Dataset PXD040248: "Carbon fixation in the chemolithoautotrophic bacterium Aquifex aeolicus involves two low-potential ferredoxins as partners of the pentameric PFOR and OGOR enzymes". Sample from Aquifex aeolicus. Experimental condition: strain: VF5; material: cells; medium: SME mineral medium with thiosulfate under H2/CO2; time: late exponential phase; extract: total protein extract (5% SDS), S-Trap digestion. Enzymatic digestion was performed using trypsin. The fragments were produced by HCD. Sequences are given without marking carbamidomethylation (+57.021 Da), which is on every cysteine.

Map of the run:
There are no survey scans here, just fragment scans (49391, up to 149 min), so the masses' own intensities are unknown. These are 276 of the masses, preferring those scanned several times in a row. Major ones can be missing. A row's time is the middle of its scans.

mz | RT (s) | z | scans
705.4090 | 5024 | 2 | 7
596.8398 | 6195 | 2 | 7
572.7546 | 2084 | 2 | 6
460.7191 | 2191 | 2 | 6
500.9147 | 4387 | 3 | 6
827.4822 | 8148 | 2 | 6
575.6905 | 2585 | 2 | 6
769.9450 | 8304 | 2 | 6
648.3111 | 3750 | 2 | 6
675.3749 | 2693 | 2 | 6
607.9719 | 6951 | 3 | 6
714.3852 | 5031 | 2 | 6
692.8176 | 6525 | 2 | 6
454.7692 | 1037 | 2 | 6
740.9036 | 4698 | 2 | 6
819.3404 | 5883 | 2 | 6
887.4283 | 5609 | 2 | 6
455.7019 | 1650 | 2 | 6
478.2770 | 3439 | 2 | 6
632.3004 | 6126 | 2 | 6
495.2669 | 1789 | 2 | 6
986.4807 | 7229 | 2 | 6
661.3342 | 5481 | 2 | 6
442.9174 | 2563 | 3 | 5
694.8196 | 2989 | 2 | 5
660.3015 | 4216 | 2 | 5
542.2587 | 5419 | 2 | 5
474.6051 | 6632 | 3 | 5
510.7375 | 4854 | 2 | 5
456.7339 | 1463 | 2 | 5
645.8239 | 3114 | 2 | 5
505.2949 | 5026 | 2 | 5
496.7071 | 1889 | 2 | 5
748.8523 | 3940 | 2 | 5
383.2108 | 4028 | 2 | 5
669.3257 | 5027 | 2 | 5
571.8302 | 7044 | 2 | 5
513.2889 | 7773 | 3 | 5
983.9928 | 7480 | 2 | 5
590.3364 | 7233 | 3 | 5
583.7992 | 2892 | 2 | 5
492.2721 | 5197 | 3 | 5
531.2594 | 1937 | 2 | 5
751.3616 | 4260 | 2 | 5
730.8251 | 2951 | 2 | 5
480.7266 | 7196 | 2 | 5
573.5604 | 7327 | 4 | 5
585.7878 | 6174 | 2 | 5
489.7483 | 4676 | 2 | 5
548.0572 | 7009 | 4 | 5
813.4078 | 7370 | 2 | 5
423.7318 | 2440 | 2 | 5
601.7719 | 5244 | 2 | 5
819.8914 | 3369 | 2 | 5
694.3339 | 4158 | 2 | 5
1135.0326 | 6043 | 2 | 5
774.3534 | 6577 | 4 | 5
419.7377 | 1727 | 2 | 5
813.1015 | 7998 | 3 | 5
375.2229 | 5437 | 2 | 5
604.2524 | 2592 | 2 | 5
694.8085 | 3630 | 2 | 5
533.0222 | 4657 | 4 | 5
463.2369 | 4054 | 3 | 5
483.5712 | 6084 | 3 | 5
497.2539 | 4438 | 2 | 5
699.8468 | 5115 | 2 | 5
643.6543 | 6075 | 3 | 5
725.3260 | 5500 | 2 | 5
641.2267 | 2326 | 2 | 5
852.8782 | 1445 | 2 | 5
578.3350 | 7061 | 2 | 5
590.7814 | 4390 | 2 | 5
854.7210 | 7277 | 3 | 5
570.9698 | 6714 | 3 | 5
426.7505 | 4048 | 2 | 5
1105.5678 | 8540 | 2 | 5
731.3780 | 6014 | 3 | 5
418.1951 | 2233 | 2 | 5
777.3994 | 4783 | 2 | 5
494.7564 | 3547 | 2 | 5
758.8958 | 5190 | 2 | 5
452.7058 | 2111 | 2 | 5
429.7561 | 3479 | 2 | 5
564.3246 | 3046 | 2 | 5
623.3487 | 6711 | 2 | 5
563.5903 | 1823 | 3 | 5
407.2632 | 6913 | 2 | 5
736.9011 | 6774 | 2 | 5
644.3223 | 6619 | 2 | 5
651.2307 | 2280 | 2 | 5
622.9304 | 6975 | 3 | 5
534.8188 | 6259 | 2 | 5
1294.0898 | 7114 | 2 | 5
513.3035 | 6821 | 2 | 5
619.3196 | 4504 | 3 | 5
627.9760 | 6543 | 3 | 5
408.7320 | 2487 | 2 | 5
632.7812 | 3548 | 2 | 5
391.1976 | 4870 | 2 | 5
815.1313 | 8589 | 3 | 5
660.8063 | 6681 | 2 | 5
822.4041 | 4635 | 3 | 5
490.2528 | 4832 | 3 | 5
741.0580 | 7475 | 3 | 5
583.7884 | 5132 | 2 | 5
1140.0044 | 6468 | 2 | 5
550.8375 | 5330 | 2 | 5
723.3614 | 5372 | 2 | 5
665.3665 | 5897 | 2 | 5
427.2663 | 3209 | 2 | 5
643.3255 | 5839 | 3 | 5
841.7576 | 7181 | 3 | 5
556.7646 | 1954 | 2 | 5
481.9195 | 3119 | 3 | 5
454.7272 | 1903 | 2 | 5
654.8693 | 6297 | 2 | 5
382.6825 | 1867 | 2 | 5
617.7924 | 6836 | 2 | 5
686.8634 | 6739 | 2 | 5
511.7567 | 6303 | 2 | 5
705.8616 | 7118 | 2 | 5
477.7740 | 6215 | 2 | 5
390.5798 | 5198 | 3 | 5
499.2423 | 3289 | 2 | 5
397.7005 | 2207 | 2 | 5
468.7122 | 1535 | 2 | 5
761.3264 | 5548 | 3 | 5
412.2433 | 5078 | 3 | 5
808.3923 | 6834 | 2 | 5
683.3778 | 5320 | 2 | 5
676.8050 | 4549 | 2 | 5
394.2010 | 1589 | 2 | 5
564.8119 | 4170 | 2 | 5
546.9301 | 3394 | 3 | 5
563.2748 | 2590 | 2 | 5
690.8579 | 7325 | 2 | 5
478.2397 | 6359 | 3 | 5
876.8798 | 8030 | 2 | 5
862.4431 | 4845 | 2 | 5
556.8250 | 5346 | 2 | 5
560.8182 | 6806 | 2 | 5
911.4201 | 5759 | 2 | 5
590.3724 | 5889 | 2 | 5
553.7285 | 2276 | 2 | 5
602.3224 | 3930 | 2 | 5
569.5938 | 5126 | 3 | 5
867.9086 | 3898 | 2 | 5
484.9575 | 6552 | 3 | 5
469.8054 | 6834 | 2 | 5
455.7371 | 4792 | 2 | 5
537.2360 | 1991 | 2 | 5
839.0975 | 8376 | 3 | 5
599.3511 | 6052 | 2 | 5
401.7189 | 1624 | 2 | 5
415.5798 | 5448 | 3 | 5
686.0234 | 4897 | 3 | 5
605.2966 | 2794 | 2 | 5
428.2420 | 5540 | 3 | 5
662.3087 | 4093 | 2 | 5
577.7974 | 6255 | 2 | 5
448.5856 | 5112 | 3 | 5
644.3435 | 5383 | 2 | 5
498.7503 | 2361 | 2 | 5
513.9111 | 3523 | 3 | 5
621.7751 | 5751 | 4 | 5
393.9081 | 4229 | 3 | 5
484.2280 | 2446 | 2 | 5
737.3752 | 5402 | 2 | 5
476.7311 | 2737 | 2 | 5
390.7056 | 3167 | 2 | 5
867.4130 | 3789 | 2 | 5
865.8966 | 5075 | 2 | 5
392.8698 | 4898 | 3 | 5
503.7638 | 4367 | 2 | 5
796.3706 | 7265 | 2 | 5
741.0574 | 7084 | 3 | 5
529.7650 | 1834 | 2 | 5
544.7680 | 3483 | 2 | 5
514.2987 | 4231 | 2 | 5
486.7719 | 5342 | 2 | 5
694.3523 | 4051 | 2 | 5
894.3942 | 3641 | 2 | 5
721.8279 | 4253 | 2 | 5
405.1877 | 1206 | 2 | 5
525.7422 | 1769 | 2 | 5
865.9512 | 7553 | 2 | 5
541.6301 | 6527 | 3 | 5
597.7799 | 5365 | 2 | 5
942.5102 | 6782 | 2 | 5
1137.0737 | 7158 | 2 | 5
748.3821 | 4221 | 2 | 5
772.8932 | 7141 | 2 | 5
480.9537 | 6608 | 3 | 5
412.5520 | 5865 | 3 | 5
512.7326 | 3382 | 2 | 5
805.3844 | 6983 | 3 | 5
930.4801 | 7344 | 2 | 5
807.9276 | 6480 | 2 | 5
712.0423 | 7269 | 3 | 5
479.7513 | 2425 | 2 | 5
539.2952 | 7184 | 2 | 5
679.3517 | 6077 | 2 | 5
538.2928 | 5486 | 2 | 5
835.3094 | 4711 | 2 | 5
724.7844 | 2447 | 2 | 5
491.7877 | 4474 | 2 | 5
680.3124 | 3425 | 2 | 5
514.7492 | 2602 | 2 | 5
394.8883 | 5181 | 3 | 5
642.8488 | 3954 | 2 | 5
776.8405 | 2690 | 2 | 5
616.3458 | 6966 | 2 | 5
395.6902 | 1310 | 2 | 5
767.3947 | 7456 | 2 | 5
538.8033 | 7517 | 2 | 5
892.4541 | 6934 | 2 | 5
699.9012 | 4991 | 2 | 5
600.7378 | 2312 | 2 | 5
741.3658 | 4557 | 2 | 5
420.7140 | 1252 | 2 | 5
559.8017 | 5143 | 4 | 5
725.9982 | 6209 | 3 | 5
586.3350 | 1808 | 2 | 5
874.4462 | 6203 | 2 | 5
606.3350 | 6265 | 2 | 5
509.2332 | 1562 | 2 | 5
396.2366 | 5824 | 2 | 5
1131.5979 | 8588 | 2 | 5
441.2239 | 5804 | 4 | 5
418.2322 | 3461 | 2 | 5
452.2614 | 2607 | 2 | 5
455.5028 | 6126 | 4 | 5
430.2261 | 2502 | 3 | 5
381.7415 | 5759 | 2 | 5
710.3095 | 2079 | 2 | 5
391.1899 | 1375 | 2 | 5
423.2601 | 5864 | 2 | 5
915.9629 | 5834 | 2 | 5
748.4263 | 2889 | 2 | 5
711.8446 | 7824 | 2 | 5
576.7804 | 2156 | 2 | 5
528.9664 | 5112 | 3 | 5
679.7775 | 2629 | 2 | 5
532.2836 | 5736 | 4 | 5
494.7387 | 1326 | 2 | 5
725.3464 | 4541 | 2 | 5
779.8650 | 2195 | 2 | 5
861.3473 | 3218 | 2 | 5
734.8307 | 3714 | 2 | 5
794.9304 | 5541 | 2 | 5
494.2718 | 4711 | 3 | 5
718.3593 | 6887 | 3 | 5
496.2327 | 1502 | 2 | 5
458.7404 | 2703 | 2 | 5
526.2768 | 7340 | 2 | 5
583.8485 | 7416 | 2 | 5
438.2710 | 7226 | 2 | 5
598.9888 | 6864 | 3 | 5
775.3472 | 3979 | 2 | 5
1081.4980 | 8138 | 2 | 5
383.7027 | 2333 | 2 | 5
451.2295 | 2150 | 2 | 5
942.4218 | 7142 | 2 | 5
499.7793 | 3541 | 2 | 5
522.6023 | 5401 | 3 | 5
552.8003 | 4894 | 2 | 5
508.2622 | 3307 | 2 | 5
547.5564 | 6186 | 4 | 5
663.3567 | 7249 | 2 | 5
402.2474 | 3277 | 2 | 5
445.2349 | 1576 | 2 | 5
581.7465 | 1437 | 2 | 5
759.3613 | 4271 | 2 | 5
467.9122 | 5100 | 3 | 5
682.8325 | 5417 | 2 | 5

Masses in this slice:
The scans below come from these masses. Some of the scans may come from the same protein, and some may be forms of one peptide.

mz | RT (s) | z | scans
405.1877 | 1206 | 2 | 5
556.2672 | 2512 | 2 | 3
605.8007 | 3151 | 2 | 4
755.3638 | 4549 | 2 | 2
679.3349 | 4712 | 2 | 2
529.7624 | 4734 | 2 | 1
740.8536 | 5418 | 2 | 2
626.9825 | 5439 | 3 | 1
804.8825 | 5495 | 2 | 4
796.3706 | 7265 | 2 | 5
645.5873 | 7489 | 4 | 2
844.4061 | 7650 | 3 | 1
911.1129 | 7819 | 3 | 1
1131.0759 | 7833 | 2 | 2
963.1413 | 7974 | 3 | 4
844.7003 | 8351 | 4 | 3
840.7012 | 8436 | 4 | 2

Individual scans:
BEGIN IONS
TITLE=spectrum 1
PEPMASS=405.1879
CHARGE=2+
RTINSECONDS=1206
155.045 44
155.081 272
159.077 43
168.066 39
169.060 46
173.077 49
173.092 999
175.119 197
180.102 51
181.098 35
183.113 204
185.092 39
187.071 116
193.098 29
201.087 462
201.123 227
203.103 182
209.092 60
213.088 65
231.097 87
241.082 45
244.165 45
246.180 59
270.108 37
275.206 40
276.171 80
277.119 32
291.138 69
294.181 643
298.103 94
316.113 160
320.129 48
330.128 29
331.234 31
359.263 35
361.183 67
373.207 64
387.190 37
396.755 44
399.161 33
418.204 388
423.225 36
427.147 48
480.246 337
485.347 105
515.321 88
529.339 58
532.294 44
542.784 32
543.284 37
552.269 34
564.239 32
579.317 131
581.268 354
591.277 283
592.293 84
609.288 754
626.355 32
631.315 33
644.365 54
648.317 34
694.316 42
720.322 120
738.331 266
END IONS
Call: AEEGEFK 0.99
Marked peaks:
294.181 → y2
423.225 → y3
480.246 → y4
609.288 → y5
738.331 → y6
201.087 → b2
330.128 → b3
276.171 → y2-H2O
591.277 → y5-H2O
720.322 → y6-H2O
173.092 → a2
159.077 → EG-CO internal
169.060 → EG-H2O internal
187.071 → EG internal
277.119 → EF internal
298.103 → EEG-H2O internal
316.113 → EEG internal

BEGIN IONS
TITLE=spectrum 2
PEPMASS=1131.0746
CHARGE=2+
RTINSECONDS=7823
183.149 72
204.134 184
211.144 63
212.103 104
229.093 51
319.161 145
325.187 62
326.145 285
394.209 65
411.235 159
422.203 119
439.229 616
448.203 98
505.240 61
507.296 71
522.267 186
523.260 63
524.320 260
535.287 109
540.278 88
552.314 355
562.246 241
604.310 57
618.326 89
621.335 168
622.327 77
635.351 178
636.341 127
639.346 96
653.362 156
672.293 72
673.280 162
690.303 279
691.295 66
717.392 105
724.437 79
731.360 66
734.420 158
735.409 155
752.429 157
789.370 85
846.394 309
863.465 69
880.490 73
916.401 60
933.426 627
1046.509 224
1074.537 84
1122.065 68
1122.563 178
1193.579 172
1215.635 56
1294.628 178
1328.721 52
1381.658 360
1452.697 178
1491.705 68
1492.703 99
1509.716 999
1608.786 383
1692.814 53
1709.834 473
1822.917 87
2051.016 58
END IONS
Call: LPNNLTVGASTFISGVQNEDGK 0.99
Marked peaks:
204.134 → y2
319.161 → y3
448.203 → y4
562.246 → y5
690.303 → y6
789.370 → y7
846.394 → y8
933.426 → y9
1046.509 → y10
1193.579 → y11
1294.628 → y12
1381.658 → y13
1452.697 → y14
1509.716 → y15
1608.786 → y16
1709.834 → y17
1822.917 → y18
2051.016 → y20
1074.537 → y21++
211.144 → b2
325.187 → b3
439.229 → b4
552.314 → b5
653.362 → b6
752.429 → b7
880.490 → b9
1215.635 → b12
1328.721 → b13
672.293 → y6-H2O
673.280 → y6-NH3
916.401 → y9-NH3
1491.705 → y15-H2O
1492.703 → y15-NH3
1692.814 → y17-NH3
422.203 → b4-NH3
535.287 → b5-NH3
635.351 → b6-H2O
636.341 → b6-NH3
734.420 → b7-H2O
735.409 → b7-NH3
863.465 → b9-NH3
183.149 → a2
411.235 → a4
524.320 → a5
724.437 → a7
1122.065 → p-H2O++
1122.563 → p-NH3++
212.103 → PN internal
229.093 → NN internal
326.145 → PNN internal
540.278 → PNNLT internal
639.346 → PNNLTV internal

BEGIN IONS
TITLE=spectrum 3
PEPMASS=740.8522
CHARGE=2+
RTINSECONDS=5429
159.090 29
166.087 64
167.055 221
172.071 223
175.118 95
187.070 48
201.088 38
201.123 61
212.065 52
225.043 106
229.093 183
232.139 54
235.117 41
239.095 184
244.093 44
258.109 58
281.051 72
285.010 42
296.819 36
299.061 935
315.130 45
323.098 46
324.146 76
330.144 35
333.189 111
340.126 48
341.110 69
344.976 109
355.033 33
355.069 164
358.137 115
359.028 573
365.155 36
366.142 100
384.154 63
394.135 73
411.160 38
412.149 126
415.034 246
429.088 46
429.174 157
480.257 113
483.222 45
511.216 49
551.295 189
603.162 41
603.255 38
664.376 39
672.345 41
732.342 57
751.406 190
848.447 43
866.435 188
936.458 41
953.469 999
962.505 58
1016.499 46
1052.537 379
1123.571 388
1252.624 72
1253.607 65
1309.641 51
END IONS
Call: NGGEAVSDSLAFTGR 0.99
Marked peaks:
175.118 → y1
232.139 → y2
333.189 → y3
480.257 → y4
551.295 → y5
664.376 → y6
751.406 → y7
866.435 → y8
953.469 → y9
1052.537 → y10
1123.571 → y11
1252.624 → y12
1309.641 → y13
172.071 → b2
229.093 → b3
358.137 → b4
429.174 → b5
212.065 → b3-NH3
340.126 → b4-H2O
341.110 → b4-NH3
411.160 → b5-H2O
412.149 → b5-NH3
511.216 → b6-NH3
732.342 → p-NH3++
187.070 → GE internal
201.088 → EA internal
201.123 → SL internal
244.093 → GGE internal
258.109 → GEA internal
315.130 → GGEA internal

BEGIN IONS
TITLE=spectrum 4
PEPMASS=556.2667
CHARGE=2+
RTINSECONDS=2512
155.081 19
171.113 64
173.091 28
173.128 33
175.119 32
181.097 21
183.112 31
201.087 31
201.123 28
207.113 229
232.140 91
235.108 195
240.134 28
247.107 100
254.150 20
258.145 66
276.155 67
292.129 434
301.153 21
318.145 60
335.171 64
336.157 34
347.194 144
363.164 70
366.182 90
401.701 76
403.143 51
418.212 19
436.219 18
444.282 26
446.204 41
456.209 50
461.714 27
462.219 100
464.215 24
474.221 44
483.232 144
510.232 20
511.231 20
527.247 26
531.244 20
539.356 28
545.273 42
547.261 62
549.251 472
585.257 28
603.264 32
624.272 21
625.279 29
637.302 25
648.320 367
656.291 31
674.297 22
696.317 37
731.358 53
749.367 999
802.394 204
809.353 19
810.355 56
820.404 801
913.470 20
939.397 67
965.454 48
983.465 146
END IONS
Call: GAYATVSDAEK 0.99
Marked peaks:
276.155 → y2
347.194 → y3
462.219 → y4
549.251 → y5
648.320 → y6
749.367 → y7
820.404 → y8
983.465 → y9
292.129 → b3
363.164 → b4
464.215 → b5
258.145 → y2-H2O
531.244 → y5-H2O
731.358 → y7-H2O
366.182 → y7-H2O++
802.394 → y8-H2O
401.701 → y8-H2O++
965.454 → y9-H2O
483.232 → y9-H2O++
446.204 → b5-H2O
545.273 → b6-H2O
335.171 → a4
436.219 → a5
547.261 → p-H2O++
155.081 → AT-H2O internal
173.091 → AT internal
173.128 → TV-CO internal
183.112 → TV-H2O internal
201.087 → AE internal
201.123 → TV internal
207.113 → AY-CO internal
235.108 → AY internal
318.145 → YAT-H2O internal
336.157 → YAT internal
403.143 → SDAE internal

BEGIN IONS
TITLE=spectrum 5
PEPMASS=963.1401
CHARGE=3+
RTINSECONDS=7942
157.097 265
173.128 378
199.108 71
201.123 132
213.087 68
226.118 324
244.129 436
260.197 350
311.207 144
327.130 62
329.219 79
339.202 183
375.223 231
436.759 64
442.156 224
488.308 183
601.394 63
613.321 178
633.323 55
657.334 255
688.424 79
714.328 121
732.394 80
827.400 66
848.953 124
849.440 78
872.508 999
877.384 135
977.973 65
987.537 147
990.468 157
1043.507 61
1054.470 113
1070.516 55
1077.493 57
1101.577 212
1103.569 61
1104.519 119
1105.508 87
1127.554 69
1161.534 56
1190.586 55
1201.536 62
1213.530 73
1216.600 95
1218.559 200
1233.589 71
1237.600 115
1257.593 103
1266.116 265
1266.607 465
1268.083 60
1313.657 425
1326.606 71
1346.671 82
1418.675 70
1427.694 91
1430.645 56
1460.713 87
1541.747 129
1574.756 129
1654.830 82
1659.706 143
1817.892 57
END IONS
Call: GVSIGGYGELHYINNPDNDPSSIIDLK 0.99
Marked peaks:
260.197 → y2
375.223 → y3
488.308 → y4
601.394 → y5
688.424 → y6
872.508 → y8
436.759 → y8++
987.537 → y9
1101.577 → y10
1216.600 → y11
1313.657 → y12
657.334 → y12++
1427.694 → y13
1541.747 → y14
1654.830 → y15
1817.892 → y16
977.973 → y17++
1127.554 → y20++
1237.600 → y22++
1266.116 → y23++
157.097 → b2
244.129 → b3
1070.516 → b11
1233.589 → b12
1346.671 → b13
1460.713 → b14
1574.756 → b15
1257.593 → y23-NH3++
226.118 → b3-H2O
339.202 → b4-H2O
827.400 → b16-H2O++
173.128 → SI-CO internal
201.123 → SI internal
213.087 → PD internal
327.130 → NPD internal
442.156 → PDND internal
613.321 → PSSIID internal
1266.607 → y23++ isotope

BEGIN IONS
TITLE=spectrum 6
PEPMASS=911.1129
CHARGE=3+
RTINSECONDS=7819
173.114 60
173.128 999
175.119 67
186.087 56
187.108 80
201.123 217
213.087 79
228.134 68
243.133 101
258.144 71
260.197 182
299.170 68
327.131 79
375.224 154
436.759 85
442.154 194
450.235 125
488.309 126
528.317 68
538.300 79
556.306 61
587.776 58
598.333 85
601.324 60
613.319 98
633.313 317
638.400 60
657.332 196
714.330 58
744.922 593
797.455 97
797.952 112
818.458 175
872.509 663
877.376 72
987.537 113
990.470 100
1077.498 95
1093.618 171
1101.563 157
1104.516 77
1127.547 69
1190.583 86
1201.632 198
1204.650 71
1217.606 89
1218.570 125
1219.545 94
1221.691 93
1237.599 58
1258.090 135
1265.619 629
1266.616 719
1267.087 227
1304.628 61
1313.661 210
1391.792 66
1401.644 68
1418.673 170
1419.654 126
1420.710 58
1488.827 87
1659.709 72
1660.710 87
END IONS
Relative to scan 5, this peptide measures about 156.08 Da lighter. The peaks in common include that scan's y4, y8, y8++, y9, y12, y12++, y20++ and y22++. Moved by the same mass: that scan's b12 to 1077.498 (b10 here), b13 to 1190.583 (b11 here), b14 to 1304.628 (b12 here), b15 to 1418.673 (b13 here).
Call: SIGGYGELHYINNPDNDPSSIIDLK 0.99
Marked peaks:
260.197 → y2
375.224 → y3
488.309 → y4
872.509 → y8
436.759 → y8++
987.537 → y9
1313.661 → y12
657.332 → y12++
1127.547 → y20++
1237.599 → y22++
201.123 → b2
258.144 → b3
1077.498 → b10
1190.583 → b11
1304.628 → b12
1418.673 → b13
1401.644 → b13-NH3
173.128 → a2
228.134 → IGG internal
327.131 → NPD internal
442.154 → PDND internal
613.319 → PSSIID internal

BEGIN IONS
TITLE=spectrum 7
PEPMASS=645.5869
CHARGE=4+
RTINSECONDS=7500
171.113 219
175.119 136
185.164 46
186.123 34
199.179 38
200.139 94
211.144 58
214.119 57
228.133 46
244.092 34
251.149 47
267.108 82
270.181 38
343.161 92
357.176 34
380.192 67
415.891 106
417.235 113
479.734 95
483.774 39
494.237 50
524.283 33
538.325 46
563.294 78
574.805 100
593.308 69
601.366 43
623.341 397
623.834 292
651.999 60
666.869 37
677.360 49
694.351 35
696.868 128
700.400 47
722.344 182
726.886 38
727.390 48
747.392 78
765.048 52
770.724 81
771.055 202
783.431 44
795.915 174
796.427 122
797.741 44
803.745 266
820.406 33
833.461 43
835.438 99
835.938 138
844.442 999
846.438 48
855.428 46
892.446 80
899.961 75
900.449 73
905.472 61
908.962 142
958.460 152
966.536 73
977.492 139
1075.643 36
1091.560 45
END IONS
Call: GIVNELHEPPTFPTVDRPYLER 0.99
Marked peaks:
175.119 → y1
677.360 → y5
833.461 → y6
417.235 → y6++
524.283 → y8++
574.805 → y9++
415.891 → y10+++
696.868 → y11++
747.392 → y12++
795.915 → y13++
844.442 → y14++
563.294 → y14+++
908.962 → y15++
977.492 → y16++
651.999 → y16+++
770.724 → y19+++
803.745 → y20+++
171.113 → b2
270.181 → b3
892.446 → b8
835.438 → y14-H2O++
835.938 → y14-NH3++
899.961 → y15-H2O++
900.449 → y15-NH3++
186.123 → VN-CO internal
214.119 → VN internal
244.092 → NE internal
251.149 → LH internal
267.108 → HE internal
343.161 → VNE internal
357.176 → NEL internal
380.192 → ELH internal
494.237 → NELH internal
771.055 → y19+++ isotope

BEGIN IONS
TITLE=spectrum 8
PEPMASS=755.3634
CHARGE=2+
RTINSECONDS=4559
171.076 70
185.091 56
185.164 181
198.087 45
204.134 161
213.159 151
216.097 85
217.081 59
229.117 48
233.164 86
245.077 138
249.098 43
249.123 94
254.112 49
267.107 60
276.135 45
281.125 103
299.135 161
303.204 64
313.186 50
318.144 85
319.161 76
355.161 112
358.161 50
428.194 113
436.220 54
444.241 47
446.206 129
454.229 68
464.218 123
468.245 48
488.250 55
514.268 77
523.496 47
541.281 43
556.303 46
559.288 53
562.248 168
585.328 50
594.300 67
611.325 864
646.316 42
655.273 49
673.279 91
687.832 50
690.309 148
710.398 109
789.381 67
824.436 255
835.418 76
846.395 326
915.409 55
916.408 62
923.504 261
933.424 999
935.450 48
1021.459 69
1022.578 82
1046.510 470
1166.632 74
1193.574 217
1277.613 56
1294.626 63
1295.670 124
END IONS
Relative to scan 2, the neutral mass is about 751.42 Da lighter. Shared peaks include that scan's y5, y6, y7, y8, y9, y10, y11 and y12. Moved by the same mass: that scan's b12 to 464.218 (b5 here).
Call: GASTFISGVQNEDGK 0.99
Marked peaks:
204.134 → y2
319.161 → y3
562.248 → y5
690.309 → y6
789.381 → y7
846.395 → y8
933.424 → y9
1046.510 → y10
1193.574 → y11
1294.626 → y12
216.097 → b3
464.218 → b5
673.279 → y6-NH3
915.409 → y9-H2O
916.408 → y9-NH3
1277.613 → y12-NH3
198.087 → b3-H2O
299.135 → b4-H2O
446.206 → b5-H2O
559.288 → b6-H2O
646.316 → b7-H2O
436.220 → a5
217.081 → ED-CO internal
245.077 → ED internal
249.123 → TF internal

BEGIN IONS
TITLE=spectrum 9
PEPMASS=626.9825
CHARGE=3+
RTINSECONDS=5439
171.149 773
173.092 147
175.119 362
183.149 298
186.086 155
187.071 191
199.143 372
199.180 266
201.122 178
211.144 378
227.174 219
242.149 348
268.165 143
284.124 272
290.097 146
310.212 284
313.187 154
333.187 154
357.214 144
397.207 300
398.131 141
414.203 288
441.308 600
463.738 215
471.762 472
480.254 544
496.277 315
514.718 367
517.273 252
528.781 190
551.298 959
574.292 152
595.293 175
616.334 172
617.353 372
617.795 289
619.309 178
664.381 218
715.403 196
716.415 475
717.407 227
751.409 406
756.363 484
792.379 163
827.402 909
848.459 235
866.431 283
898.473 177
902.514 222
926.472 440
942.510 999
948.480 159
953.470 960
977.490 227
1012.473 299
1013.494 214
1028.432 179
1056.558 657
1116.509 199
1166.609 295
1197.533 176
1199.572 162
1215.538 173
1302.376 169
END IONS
Compared with scan 3, this peptide measures about 398.24 Da heavier. Shared peaks include scan 3's y1, y3, y4, y5, y6, y7, y8 and y9. Moved by the same mass: that scan's b4 to 756.363 (b7 here), b5 to 827.402 (b8 here).
Call: LRQN(deam)GGEAVSDSLAFTGR 0.95
Marked peaks:
175.119 → y1
333.187 → y3
480.254 → y4
551.298 → y5
664.381 → y6
751.409 → y7
866.431 → y8
953.470 → y9
756.363 → b7
827.402 → b8
414.203 → b8++
926.472 → b9
463.738 → b9++
1013.494 → b10
1197.533 → b12-H2O
898.473 → a9
290.097 → SDS internal

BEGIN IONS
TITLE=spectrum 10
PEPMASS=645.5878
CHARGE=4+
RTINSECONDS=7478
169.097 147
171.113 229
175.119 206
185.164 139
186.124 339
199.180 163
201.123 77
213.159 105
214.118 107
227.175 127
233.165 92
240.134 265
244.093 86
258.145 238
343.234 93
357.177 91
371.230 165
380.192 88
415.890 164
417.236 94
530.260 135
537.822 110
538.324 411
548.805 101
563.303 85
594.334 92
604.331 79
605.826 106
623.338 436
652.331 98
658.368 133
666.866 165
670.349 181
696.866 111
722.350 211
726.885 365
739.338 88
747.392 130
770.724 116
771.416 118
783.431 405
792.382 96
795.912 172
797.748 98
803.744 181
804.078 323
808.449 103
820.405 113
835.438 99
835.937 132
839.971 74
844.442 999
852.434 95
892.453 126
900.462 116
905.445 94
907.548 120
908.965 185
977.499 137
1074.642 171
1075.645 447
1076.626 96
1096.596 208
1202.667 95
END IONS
Same precursor as scan 7 and at about the same time. Recurring here: scan 7's y12++, y13++, y14++, y14+++, y15++, y16++, y19+++ and y20+++.
Call: GIVNELHEPPTFPTVDRPYLER 0.99
Marked peaks:
175.119 → y1
417.236 → y6++
623.338 → y10++
415.890 → y10+++
696.866 → y11++
747.392 → y12++
795.912 → y13++
844.442 → y14++
563.303 → y14+++
908.965 → y15++
977.499 → y16++
770.724 → y19+++
803.744 → y20+++
171.113 → b2
892.453 → b8
835.438 → y14-H2O++
835.937 → y14-NH3++
900.462 → y15-NH3++
357.177 → NEL internal
380.192 → ELH internal
804.078 → y20+++ isotope

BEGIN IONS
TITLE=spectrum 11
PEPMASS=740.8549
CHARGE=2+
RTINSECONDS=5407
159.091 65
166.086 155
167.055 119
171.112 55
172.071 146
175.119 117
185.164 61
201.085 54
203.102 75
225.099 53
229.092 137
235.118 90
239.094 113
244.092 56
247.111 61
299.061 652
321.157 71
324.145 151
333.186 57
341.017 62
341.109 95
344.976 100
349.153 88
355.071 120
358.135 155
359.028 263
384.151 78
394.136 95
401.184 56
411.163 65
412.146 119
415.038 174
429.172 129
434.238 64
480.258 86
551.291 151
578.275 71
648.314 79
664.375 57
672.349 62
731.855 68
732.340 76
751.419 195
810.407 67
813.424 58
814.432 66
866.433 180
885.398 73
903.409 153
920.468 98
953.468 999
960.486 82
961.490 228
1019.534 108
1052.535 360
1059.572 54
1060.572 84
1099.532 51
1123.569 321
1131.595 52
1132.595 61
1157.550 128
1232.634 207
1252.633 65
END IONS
The same precursor as scan 3 and at about the same time. The peaks in common include that scan's y5, y6, y7, y8, y9, y10, y11 and y12.
Call: NGGEAVSDSLAFTGR 0.99
Marked peaks:
175.119 → y1
333.186 → y3
480.258 → y4
551.291 → y5
664.375 → y6
751.419 → y7
866.433 → y8
953.468 → y9
1052.535 → y10
1123.569 → y11
1252.633 → y12
172.071 → b2
229.092 → b3
358.135 → b4
429.172 → b5
341.109 → b4-NH3
411.163 → b5-H2O
412.146 → b5-NH3
731.855 → p-H2O++
732.340 → p-NH3++
171.112 → AV internal
201.085 → EA internal
244.092 → GGE internal

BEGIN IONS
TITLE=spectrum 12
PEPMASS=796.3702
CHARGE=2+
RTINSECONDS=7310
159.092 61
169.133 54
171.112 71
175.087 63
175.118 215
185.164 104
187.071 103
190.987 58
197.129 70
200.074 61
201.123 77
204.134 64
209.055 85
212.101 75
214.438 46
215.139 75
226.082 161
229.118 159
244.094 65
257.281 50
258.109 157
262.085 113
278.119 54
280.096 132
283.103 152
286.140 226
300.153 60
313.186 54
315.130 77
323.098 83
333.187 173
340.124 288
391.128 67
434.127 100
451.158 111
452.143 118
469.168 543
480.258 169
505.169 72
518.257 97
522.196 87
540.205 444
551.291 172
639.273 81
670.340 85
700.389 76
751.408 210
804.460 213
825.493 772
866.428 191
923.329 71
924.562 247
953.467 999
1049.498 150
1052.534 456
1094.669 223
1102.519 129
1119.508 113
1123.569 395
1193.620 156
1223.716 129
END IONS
Against scan 11, the neutral mass is about 111.03 Da heavier. The peaks in common include scan 11's y3, y4, y5, y7, y8, y9, y10 and y11. Shifted by that mass: scan 11's b2 to 283.103 (b3 here), b3 to 340.124 (b4 here), b4 to 469.168 (b5 here), b5 to 540.205 (b6 here).
Call: (pyro)-QNGGEAVSDSLAFTGR 0.99
Marked peaks:
175.118 → y1
333.187 → y3
480.258 → y4
551.291 → y5
751.408 → y7
866.428 → y8
953.467 → y9
1052.534 → y10
1123.569 → y11
226.082 → b2
283.103 → b3
340.124 → b4
469.168 → b5
540.205 → b6
639.273 → b7
518.257 → y10-NH3++
209.055 → b2-NH3
323.098 → b4-NH3
451.158 → b5-H2O
452.143 → b5-NH3
522.196 → b6-H2O
171.112 → AV internal
187.071 → GE internal
201.123 → SL internal
244.094 → GGE internal
258.109 → GEA internal
300.153 → EAV internal
315.130 → GGEA internal

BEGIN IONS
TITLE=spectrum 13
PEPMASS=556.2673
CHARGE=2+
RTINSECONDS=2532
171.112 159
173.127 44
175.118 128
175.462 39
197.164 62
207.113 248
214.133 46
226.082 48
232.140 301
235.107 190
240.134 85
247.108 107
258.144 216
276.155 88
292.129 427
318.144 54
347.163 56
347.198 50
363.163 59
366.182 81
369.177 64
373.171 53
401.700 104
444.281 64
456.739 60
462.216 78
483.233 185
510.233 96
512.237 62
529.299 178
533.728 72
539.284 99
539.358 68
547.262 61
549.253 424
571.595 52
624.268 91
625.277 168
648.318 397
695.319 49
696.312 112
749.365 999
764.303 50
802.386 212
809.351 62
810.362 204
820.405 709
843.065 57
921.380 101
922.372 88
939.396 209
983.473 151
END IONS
The same precursor as scan 4 and at about the same time. Recurring here: scan 4's y2, y3, y4, y5, y6, y7, y8 and y9.
Call: GAYATVSDAEK 0.99
Marked peaks:
276.155 → y2
347.198 → y3
462.216 → y4
549.253 → y5
648.318 → y6
749.365 → y7
820.405 → y8
983.473 → y9
292.129 → b3
363.163 → b4
258.144 → y2-H2O
366.182 → y7-H2O++
802.386 → y8-H2O
401.700 → y8-H2O++
483.233 → y9-H2O++
547.262 → p-H2O++
207.113 → AY-CO internal
235.107 → AY internal
373.171 → VSDA internal

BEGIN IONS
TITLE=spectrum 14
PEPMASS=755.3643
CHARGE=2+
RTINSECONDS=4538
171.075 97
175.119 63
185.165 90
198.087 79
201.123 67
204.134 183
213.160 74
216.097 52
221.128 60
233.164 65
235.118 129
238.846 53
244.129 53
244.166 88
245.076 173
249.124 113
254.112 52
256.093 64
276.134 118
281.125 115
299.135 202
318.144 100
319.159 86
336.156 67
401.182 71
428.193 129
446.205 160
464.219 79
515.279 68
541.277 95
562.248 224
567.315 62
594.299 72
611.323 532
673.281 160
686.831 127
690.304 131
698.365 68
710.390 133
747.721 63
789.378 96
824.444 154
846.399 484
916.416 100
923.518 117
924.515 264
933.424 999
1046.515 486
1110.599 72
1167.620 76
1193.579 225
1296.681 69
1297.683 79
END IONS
Same precursor as scan 8 and at about the same time. Recurring here: scan 8's y3, y5, y6, y7, y8, y9, y10 and y11.
Call: GASTFISGVQNEDGK 0.99
Marked peaks:
204.134 → y2
319.159 → y3
562.248 → y5
690.304 → y6
789.378 → y7
846.399 → y8
933.424 → y9
1046.515 → y10
1193.579 → y11
216.097 → b3
464.219 → b5
673.281 → y6-NH3
916.416 → y9-NH3
198.087 → b3-H2O
299.135 → b4-H2O
446.205 → b5-H2O
201.123 → IS internal
221.128 → TF-CO internal
244.129 → SGV internal
245.076 → ED internal
249.124 → TF internal
318.144 → STF-H2O internal
336.156 → STF internal

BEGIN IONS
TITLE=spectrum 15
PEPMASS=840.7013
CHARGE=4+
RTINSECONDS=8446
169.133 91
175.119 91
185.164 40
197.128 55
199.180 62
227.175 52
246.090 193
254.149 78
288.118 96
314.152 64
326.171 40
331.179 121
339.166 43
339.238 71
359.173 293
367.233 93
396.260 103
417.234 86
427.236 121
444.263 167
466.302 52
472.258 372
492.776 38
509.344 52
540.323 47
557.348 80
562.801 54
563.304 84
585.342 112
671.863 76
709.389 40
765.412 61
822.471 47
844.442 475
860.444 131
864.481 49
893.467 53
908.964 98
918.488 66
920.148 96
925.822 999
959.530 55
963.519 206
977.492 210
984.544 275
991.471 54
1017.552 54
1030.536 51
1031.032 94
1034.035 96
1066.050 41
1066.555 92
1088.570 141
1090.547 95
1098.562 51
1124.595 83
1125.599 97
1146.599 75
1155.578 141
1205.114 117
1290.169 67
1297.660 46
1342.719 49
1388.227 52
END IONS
Relative to scan 10, the neutral mass is about 780.45 Da heavier. The peaks in common include scan 10's y1, y6++, y14++, y15++ and y16++.
Call: GGMLLIPVGIVNELHEPPTFPTVDRPYLER 0.99
Marked peaks:
175.119 → y1
417.234 → y6++
844.442 → y14++
908.964 → y15++
977.492 → y16++
1034.035 → y17++
1098.562 → y18++
1155.578 → y19++
1205.114 → y20++
1290.169 → y22++
860.444 → y22+++
893.467 → y23+++
1388.227 → y24++
925.822 → y24+++
963.519 → y25+++
246.090 → b3
359.173 → b4
472.258 → b5
585.342 → b6
1030.536 → y8-NH3
331.179 → a4
444.263 → a5
557.348 → a6
169.133 → PV-CO internal
197.128 → PV internal
199.180 → LL-CO internal
227.175 → LL internal
254.149 → PVG internal
367.233 → IPVG internal
466.302 → PVGIV internal

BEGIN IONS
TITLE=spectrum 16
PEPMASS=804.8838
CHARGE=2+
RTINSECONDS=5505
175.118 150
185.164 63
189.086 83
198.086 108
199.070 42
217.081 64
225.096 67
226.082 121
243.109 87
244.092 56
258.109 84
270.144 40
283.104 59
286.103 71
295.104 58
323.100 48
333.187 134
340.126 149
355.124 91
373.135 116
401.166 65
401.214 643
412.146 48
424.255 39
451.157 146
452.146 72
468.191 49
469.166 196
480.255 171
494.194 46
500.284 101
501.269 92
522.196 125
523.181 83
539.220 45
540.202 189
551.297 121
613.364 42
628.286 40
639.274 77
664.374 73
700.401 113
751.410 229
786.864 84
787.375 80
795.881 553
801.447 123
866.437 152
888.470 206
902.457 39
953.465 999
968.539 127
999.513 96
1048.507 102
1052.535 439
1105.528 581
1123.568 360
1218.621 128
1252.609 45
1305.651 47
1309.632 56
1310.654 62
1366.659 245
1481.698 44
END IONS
Relative to scan 12, the neutral mass is about 17.03 Da heavier. Shared peaks include that scan's y3, y4, y5, y7, y8, y9, y10 and y11. Moved by the same mass: scan 12's b2 to 243.109.
Call: QNGGEAVSDSLAFTGR 0.99
Marked peaks:
175.118 → y1
333.187 → y3
480.255 → y4
551.297 → y5
664.374 → y6
751.410 → y7
866.437 → y8
953.465 → y9
1052.535 → y10
1123.568 → y11
1252.609 → y12
1309.632 → y13
1366.659 → y14
243.109 → b2
225.096 → b2-H2O
226.082 → b2-NH3
283.104 → b3-NH3
340.126 → b4-NH3
469.166 → b5-NH3
539.220 → b6-H2O
540.202 → b6-NH3
639.274 → b7-NH3
795.881 → p-H2O++
244.092 → GGE internal
258.109 → GEA internal

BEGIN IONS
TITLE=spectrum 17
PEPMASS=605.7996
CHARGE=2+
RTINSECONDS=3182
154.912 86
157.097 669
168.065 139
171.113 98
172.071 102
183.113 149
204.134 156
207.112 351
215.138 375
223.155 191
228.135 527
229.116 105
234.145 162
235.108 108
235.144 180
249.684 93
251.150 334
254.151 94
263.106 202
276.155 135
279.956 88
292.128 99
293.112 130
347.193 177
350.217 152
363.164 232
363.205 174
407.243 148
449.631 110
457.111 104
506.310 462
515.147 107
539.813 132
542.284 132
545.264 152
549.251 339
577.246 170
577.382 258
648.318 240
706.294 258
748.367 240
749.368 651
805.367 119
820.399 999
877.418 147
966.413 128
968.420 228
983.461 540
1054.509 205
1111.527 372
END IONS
Compared with scan 13, the neutral mass is about 99.06 Da heavier. The peaks in common include scan 13's y2, y3, y5, y6, y8 and y9.
Call: VGAYATVSDAEK 0.99
Marked peaks:
276.155 → y2
347.193 → y3
549.251 → y5
648.318 → y6
820.399 → y8
983.461 → y9
1054.509 → y10
1111.527 → y11
157.097 → b2
228.135 → b3
207.112 → AY-CO internal
235.108 → AY internal
292.128 → GAY internal
363.164 → GAYA internal

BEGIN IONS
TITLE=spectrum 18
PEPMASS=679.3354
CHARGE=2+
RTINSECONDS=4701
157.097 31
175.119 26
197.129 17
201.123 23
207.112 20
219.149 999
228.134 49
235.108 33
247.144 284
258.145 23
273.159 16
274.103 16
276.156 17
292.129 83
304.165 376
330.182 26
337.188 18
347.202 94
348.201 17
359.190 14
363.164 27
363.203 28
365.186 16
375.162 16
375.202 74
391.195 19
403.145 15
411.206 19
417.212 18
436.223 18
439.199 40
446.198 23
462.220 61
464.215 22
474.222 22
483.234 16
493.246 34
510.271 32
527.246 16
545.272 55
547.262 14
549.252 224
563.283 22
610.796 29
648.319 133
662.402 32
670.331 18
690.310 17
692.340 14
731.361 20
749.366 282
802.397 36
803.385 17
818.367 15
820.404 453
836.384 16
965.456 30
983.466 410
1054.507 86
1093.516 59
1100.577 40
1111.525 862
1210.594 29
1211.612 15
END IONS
Compared with scan 17, the neutral mass is about 147.07 Da heavier. Recurring here: that scan's y2, y5, y6, y8, y9, y10 and y11. Shifted by that mass: that scan's b2 to 304.165 (b3 here), b3 to 375.202 (b4 here).
Call: FVGAYATVSDAEK 0.99
Marked peaks:
276.156 → y2
462.220 → y4
549.252 → y5
648.319 → y6
749.366 → y7
820.404 → y8
983.466 → y9
1054.507 → y10
1111.525 → y11
1210.594 → y12
247.144 → b2
304.165 → b3
375.202 → b4
258.145 → y2-H2O
731.361 → y7-H2O
802.397 → y8-H2O
803.385 → y8-NH3
965.456 → y9-H2O
483.234 → y9-H2O++
1093.516 → y11-H2O
547.262 → y11-H2O++
692.340 → b7-H2O
219.149 → a2
670.331 → p-H2O++
157.097 → VG internal
201.123 → TV internal
207.112 → AY-CO internal
228.134 → VGA internal
235.108 → AY internal
274.103 → SDA internal
292.129 → GAY internal
359.190 → ATVS internal
363.164 → GAYA internal
391.195 → VGAY internal
403.145 → SDAE internal

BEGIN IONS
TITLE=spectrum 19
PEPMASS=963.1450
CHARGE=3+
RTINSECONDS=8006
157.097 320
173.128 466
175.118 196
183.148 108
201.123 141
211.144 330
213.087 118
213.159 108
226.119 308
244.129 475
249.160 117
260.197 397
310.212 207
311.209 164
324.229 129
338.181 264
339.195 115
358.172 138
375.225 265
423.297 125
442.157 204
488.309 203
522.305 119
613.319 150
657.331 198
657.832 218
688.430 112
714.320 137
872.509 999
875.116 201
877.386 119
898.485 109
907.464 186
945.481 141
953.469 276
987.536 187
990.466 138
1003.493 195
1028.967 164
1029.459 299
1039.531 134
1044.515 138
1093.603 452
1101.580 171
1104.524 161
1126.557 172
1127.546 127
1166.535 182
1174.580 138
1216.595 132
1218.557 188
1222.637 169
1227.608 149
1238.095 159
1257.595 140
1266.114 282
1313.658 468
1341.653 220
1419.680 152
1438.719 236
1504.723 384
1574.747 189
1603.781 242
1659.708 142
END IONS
The same precursor as scan 5. Shared peaks include that scan's y8, y9, y10, y11, y12, y12++, y20++ and y23++.
Call: GVSIGGYGELHYINNPDNDPSSIIDLK 0.99
Marked peaks:
260.197 → y2
375.225 → y3
488.309 → y4
688.430 → y6
872.509 → y8
987.536 → y9
1101.580 → y10
1216.595 → y11
1313.658 → y12
657.331 → y12++
1127.546 → y20++
1266.114 → y23++
157.097 → b2
244.129 → b3
1574.747 → b15
1257.595 → y23-NH3++
226.119 → b3-H2O
442.157 → PDND internal
613.319 → PSSIID internal
657.832 → y12++ isotope
Likely interfering peptide: IPIVYNTSSFDSLETLK/2 at m/z 964.01, with b2 211.144, b3 324.229, b4 423.297, y9 1039.531, y10 1126.557, y11 1227.608, y12 1341.653, y13 1504.723, y14 1603.781

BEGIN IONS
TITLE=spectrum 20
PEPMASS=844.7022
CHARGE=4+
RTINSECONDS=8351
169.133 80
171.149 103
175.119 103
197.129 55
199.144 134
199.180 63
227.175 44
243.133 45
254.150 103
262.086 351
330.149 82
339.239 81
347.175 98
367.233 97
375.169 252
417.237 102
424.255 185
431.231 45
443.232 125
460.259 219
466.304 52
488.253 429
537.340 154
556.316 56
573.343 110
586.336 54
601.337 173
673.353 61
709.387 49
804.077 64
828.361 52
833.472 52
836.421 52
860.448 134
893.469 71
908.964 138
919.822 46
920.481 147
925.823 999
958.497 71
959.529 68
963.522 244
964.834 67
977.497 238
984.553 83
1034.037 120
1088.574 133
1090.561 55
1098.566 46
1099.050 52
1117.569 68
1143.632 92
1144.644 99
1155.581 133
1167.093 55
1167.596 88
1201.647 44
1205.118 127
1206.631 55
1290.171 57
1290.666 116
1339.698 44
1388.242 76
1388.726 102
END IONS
Against scan 15, the neutral mass is about 16.00 Da heavier. Shared peaks include scan 15's y18++, y19++, y20++, y22++, y22+++, y24++, y24+++ and y25+++. Moved by the same mass: that scan's b3 to 262.086, b4 to 375.169, b5 to 488.253, b6 to 601.337.
Call: GGM(ox)LLIPVGIVNELHEPPTFPTVDRPYLER 0.99
Marked peaks:
175.119 → y1
833.472 → y6
417.237 → y6++
908.964 → y15++
977.497 → y16++
1034.037 → y17++
1098.566 → y18++
1155.581 → y19++
1205.118 → y20++
1290.171 → y22++
860.448 → y22+++
1339.698 → y23++
1388.242 → y24++
925.823 → y24+++
963.522 → y25+++
262.086 → b3
375.169 → b4
488.253 → b5
601.337 → b6
893.469 → b17++
424.255 → b5-CH4SO
537.340 → b6-CH4SO
347.175 → a4
460.259 → a5
573.343 → a6
169.133 → PV-CO internal
197.129 → PV internal
199.180 → LL-CO internal
227.175 → LL internal
243.133 → EL internal
254.150 → PVG internal
367.233 → IPVG internal
431.231 → GM(ox)LL internal
443.232 → PPTF internal
466.304 → PVGIV internal
1290.666 → y22++ isotope

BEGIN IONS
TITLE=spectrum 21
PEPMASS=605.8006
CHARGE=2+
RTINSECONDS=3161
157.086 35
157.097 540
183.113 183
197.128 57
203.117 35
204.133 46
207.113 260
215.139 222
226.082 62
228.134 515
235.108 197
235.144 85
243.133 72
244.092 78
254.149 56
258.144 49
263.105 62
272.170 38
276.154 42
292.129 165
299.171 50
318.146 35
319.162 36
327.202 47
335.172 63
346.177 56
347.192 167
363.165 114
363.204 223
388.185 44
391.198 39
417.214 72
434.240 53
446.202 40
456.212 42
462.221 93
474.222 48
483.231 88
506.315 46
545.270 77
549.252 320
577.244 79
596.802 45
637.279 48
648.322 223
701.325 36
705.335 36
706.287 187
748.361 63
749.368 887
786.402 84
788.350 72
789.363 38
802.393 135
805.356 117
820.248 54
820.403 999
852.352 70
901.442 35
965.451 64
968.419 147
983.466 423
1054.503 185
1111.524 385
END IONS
Same precursor as scan 17 and at about the same time. Shared peaks include scan 17's y2, y3, y5, y6, y8, y9, y10 and y11.
Call: VGAYATVSDAEK 0.99
Marked peaks:
276.154 → y2
347.192 → y3
462.221 → y4
549.252 → y5
648.322 → y6
749.368 → y7
820.403 → y8
983.466 → y9
1054.503 → y10
1111.524 → y11
157.097 → b2
228.134 → b3
391.198 → b4
258.144 → y2-H2O
802.393 → y8-H2O
965.451 → y9-H2O
483.231 → y9-H2O++
545.270 → b6-H2O
363.204 → a4
207.113 → AY-CO internal
235.108 → AY internal
292.129 → GAY internal
363.165 → GAYA internal

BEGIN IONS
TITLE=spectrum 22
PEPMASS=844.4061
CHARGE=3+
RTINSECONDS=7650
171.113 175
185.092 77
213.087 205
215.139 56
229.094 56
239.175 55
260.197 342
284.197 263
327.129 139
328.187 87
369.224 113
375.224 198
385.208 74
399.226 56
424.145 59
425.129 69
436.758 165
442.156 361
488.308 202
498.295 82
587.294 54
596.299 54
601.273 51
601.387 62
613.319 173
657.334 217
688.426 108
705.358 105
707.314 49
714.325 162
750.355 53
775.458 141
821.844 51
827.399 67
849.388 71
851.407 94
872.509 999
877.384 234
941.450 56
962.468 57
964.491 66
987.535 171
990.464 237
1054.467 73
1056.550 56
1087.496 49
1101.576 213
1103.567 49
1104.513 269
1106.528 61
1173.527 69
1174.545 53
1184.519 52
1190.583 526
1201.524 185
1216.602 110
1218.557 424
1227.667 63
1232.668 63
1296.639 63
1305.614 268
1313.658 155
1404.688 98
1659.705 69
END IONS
Compared with scan 6, the neutral mass is about 200.12 Da lighter. The peaks in common include that scan's y2, y3, y4, y8, y8++, y9, y12 and y12++. Shifted by that mass: that scan's b10 to 877.384 (b8 here), b11 to 990.464 (b9 here), b12 to 1104.513 (b10 here), b13 to 1218.557 (b11 here).
Call: GGYGELHYINNPDNDPSSIIDLK 0.99
Marked peaks:
260.197 → y2
375.224 → y3
488.308 → y4
601.387 → y5
688.426 → y6
775.458 → y7
872.509 → y8
436.758 → y8++
987.535 → y9
1101.576 → y10
1216.602 → y11
1313.658 → y12
657.334 → y12++
714.325 → b7
877.384 → b8
990.464 → b9
1104.513 → b10
1218.557 → b11
1659.705 → b15
1296.639 → y12-NH3
1201.524 → b11-NH3
601.273 → b11-NH3++
707.314 → b13-NH3++
821.844 → b15-NH3++
849.388 → a8
962.468 → a9
185.092 → PS internal
213.087 → PD internal
229.094 → NN internal
327.129 → NPD internal
385.208 → PSSI internal
442.156 → PDND internal
498.295 → PSSII internal
613.319 → PSSIID internal

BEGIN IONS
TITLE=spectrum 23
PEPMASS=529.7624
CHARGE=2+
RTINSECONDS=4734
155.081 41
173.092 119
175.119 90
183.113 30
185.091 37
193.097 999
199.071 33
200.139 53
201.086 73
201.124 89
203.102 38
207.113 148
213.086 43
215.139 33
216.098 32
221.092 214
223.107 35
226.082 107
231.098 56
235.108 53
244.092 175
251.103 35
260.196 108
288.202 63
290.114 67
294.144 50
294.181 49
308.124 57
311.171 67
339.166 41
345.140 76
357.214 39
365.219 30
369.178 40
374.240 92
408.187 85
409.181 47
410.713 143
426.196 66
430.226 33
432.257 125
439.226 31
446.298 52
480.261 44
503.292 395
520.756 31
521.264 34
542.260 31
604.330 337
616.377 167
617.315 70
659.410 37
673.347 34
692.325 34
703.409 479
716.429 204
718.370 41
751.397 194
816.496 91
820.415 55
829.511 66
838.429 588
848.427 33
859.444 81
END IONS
Call: GYSFTENLK 0.99
Marked peaks:
260.196 → y2
374.240 → y3
604.330 → y5
751.397 → y6
838.429 → y7
221.092 → b2
308.124 → b3
357.214 → y3-NH3
820.415 → y7-H2O
410.713 → y7-H2O++
290.114 → b3-H2O
193.097 → a2
520.756 → p-H2O++
203.102 → TE-CO internal
207.113 → SF-CO internal
213.086 → TE-H2O internal
216.098 → EN-CO internal
223.107 → YS-CO internal
226.082 → EN-H2O internal
231.098 → TE internal
235.108 → SF internal
244.092 → EN internal
251.103 → YS internal
345.140 → TEN internal

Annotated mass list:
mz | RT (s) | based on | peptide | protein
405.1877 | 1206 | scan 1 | AEEGEFK | aq_1259
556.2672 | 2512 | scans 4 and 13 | GAYATVSDAEK | aq_1259
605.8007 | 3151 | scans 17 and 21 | VGAYATVSDAEK | aq_1259
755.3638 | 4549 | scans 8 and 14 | GASTFISGVQNEDGK | aq_1259
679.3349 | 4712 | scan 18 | FVGAYATVSDAEK | aq_1259
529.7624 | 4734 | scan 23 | GYSFTENLK | aq_1259
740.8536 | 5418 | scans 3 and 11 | NGGEAVSDSLAFTGR | aq_1259
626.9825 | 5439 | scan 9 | LRQN(deam)GGEAVSDSLAFTGR | aq_1259
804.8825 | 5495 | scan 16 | QNGGEAVSDSLAFTGR | aq_1259
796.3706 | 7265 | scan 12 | (pyro)-QNGGEAVSDSLAFTGR | aq_1259
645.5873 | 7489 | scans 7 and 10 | GIVNELHEPPTFPTVDRPYLER | aq_1259
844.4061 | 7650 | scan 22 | GGYGELHYINNPDNDPSSIIDLK | aq_1259
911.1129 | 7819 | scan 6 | SIGGYGELHYINNPDNDPSSIIDLK | aq_1259
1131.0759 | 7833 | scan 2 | LPNNLTVGASTFISGVQNEDGK | aq_1259
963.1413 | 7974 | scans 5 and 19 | GVSIGGYGELHYINNPDNDPSSIIDLK | aq_1259
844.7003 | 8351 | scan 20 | GGM(ox)LLIPVGIVNELHEPPTFPTVDRPYLER | aq_1259
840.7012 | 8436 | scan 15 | GGMLLIPVGIVNELHEPPTFPTVDRPYLER | aq_1259

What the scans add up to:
- Scans 1, 2, 3, 4, 5, 6, 7, 8, 9, 10, 11, 12, 13, 14, 15, 16, 17, 18, 19, 20, 21, 22 and 23: 15 peptides of Uncharacterized protein aq_1259 (aq_1259, O67300). These scans cover residues 88-114, 121-129, 169-198, 231-237, 245-262, 267-288 and 311-323 of its 436 residues.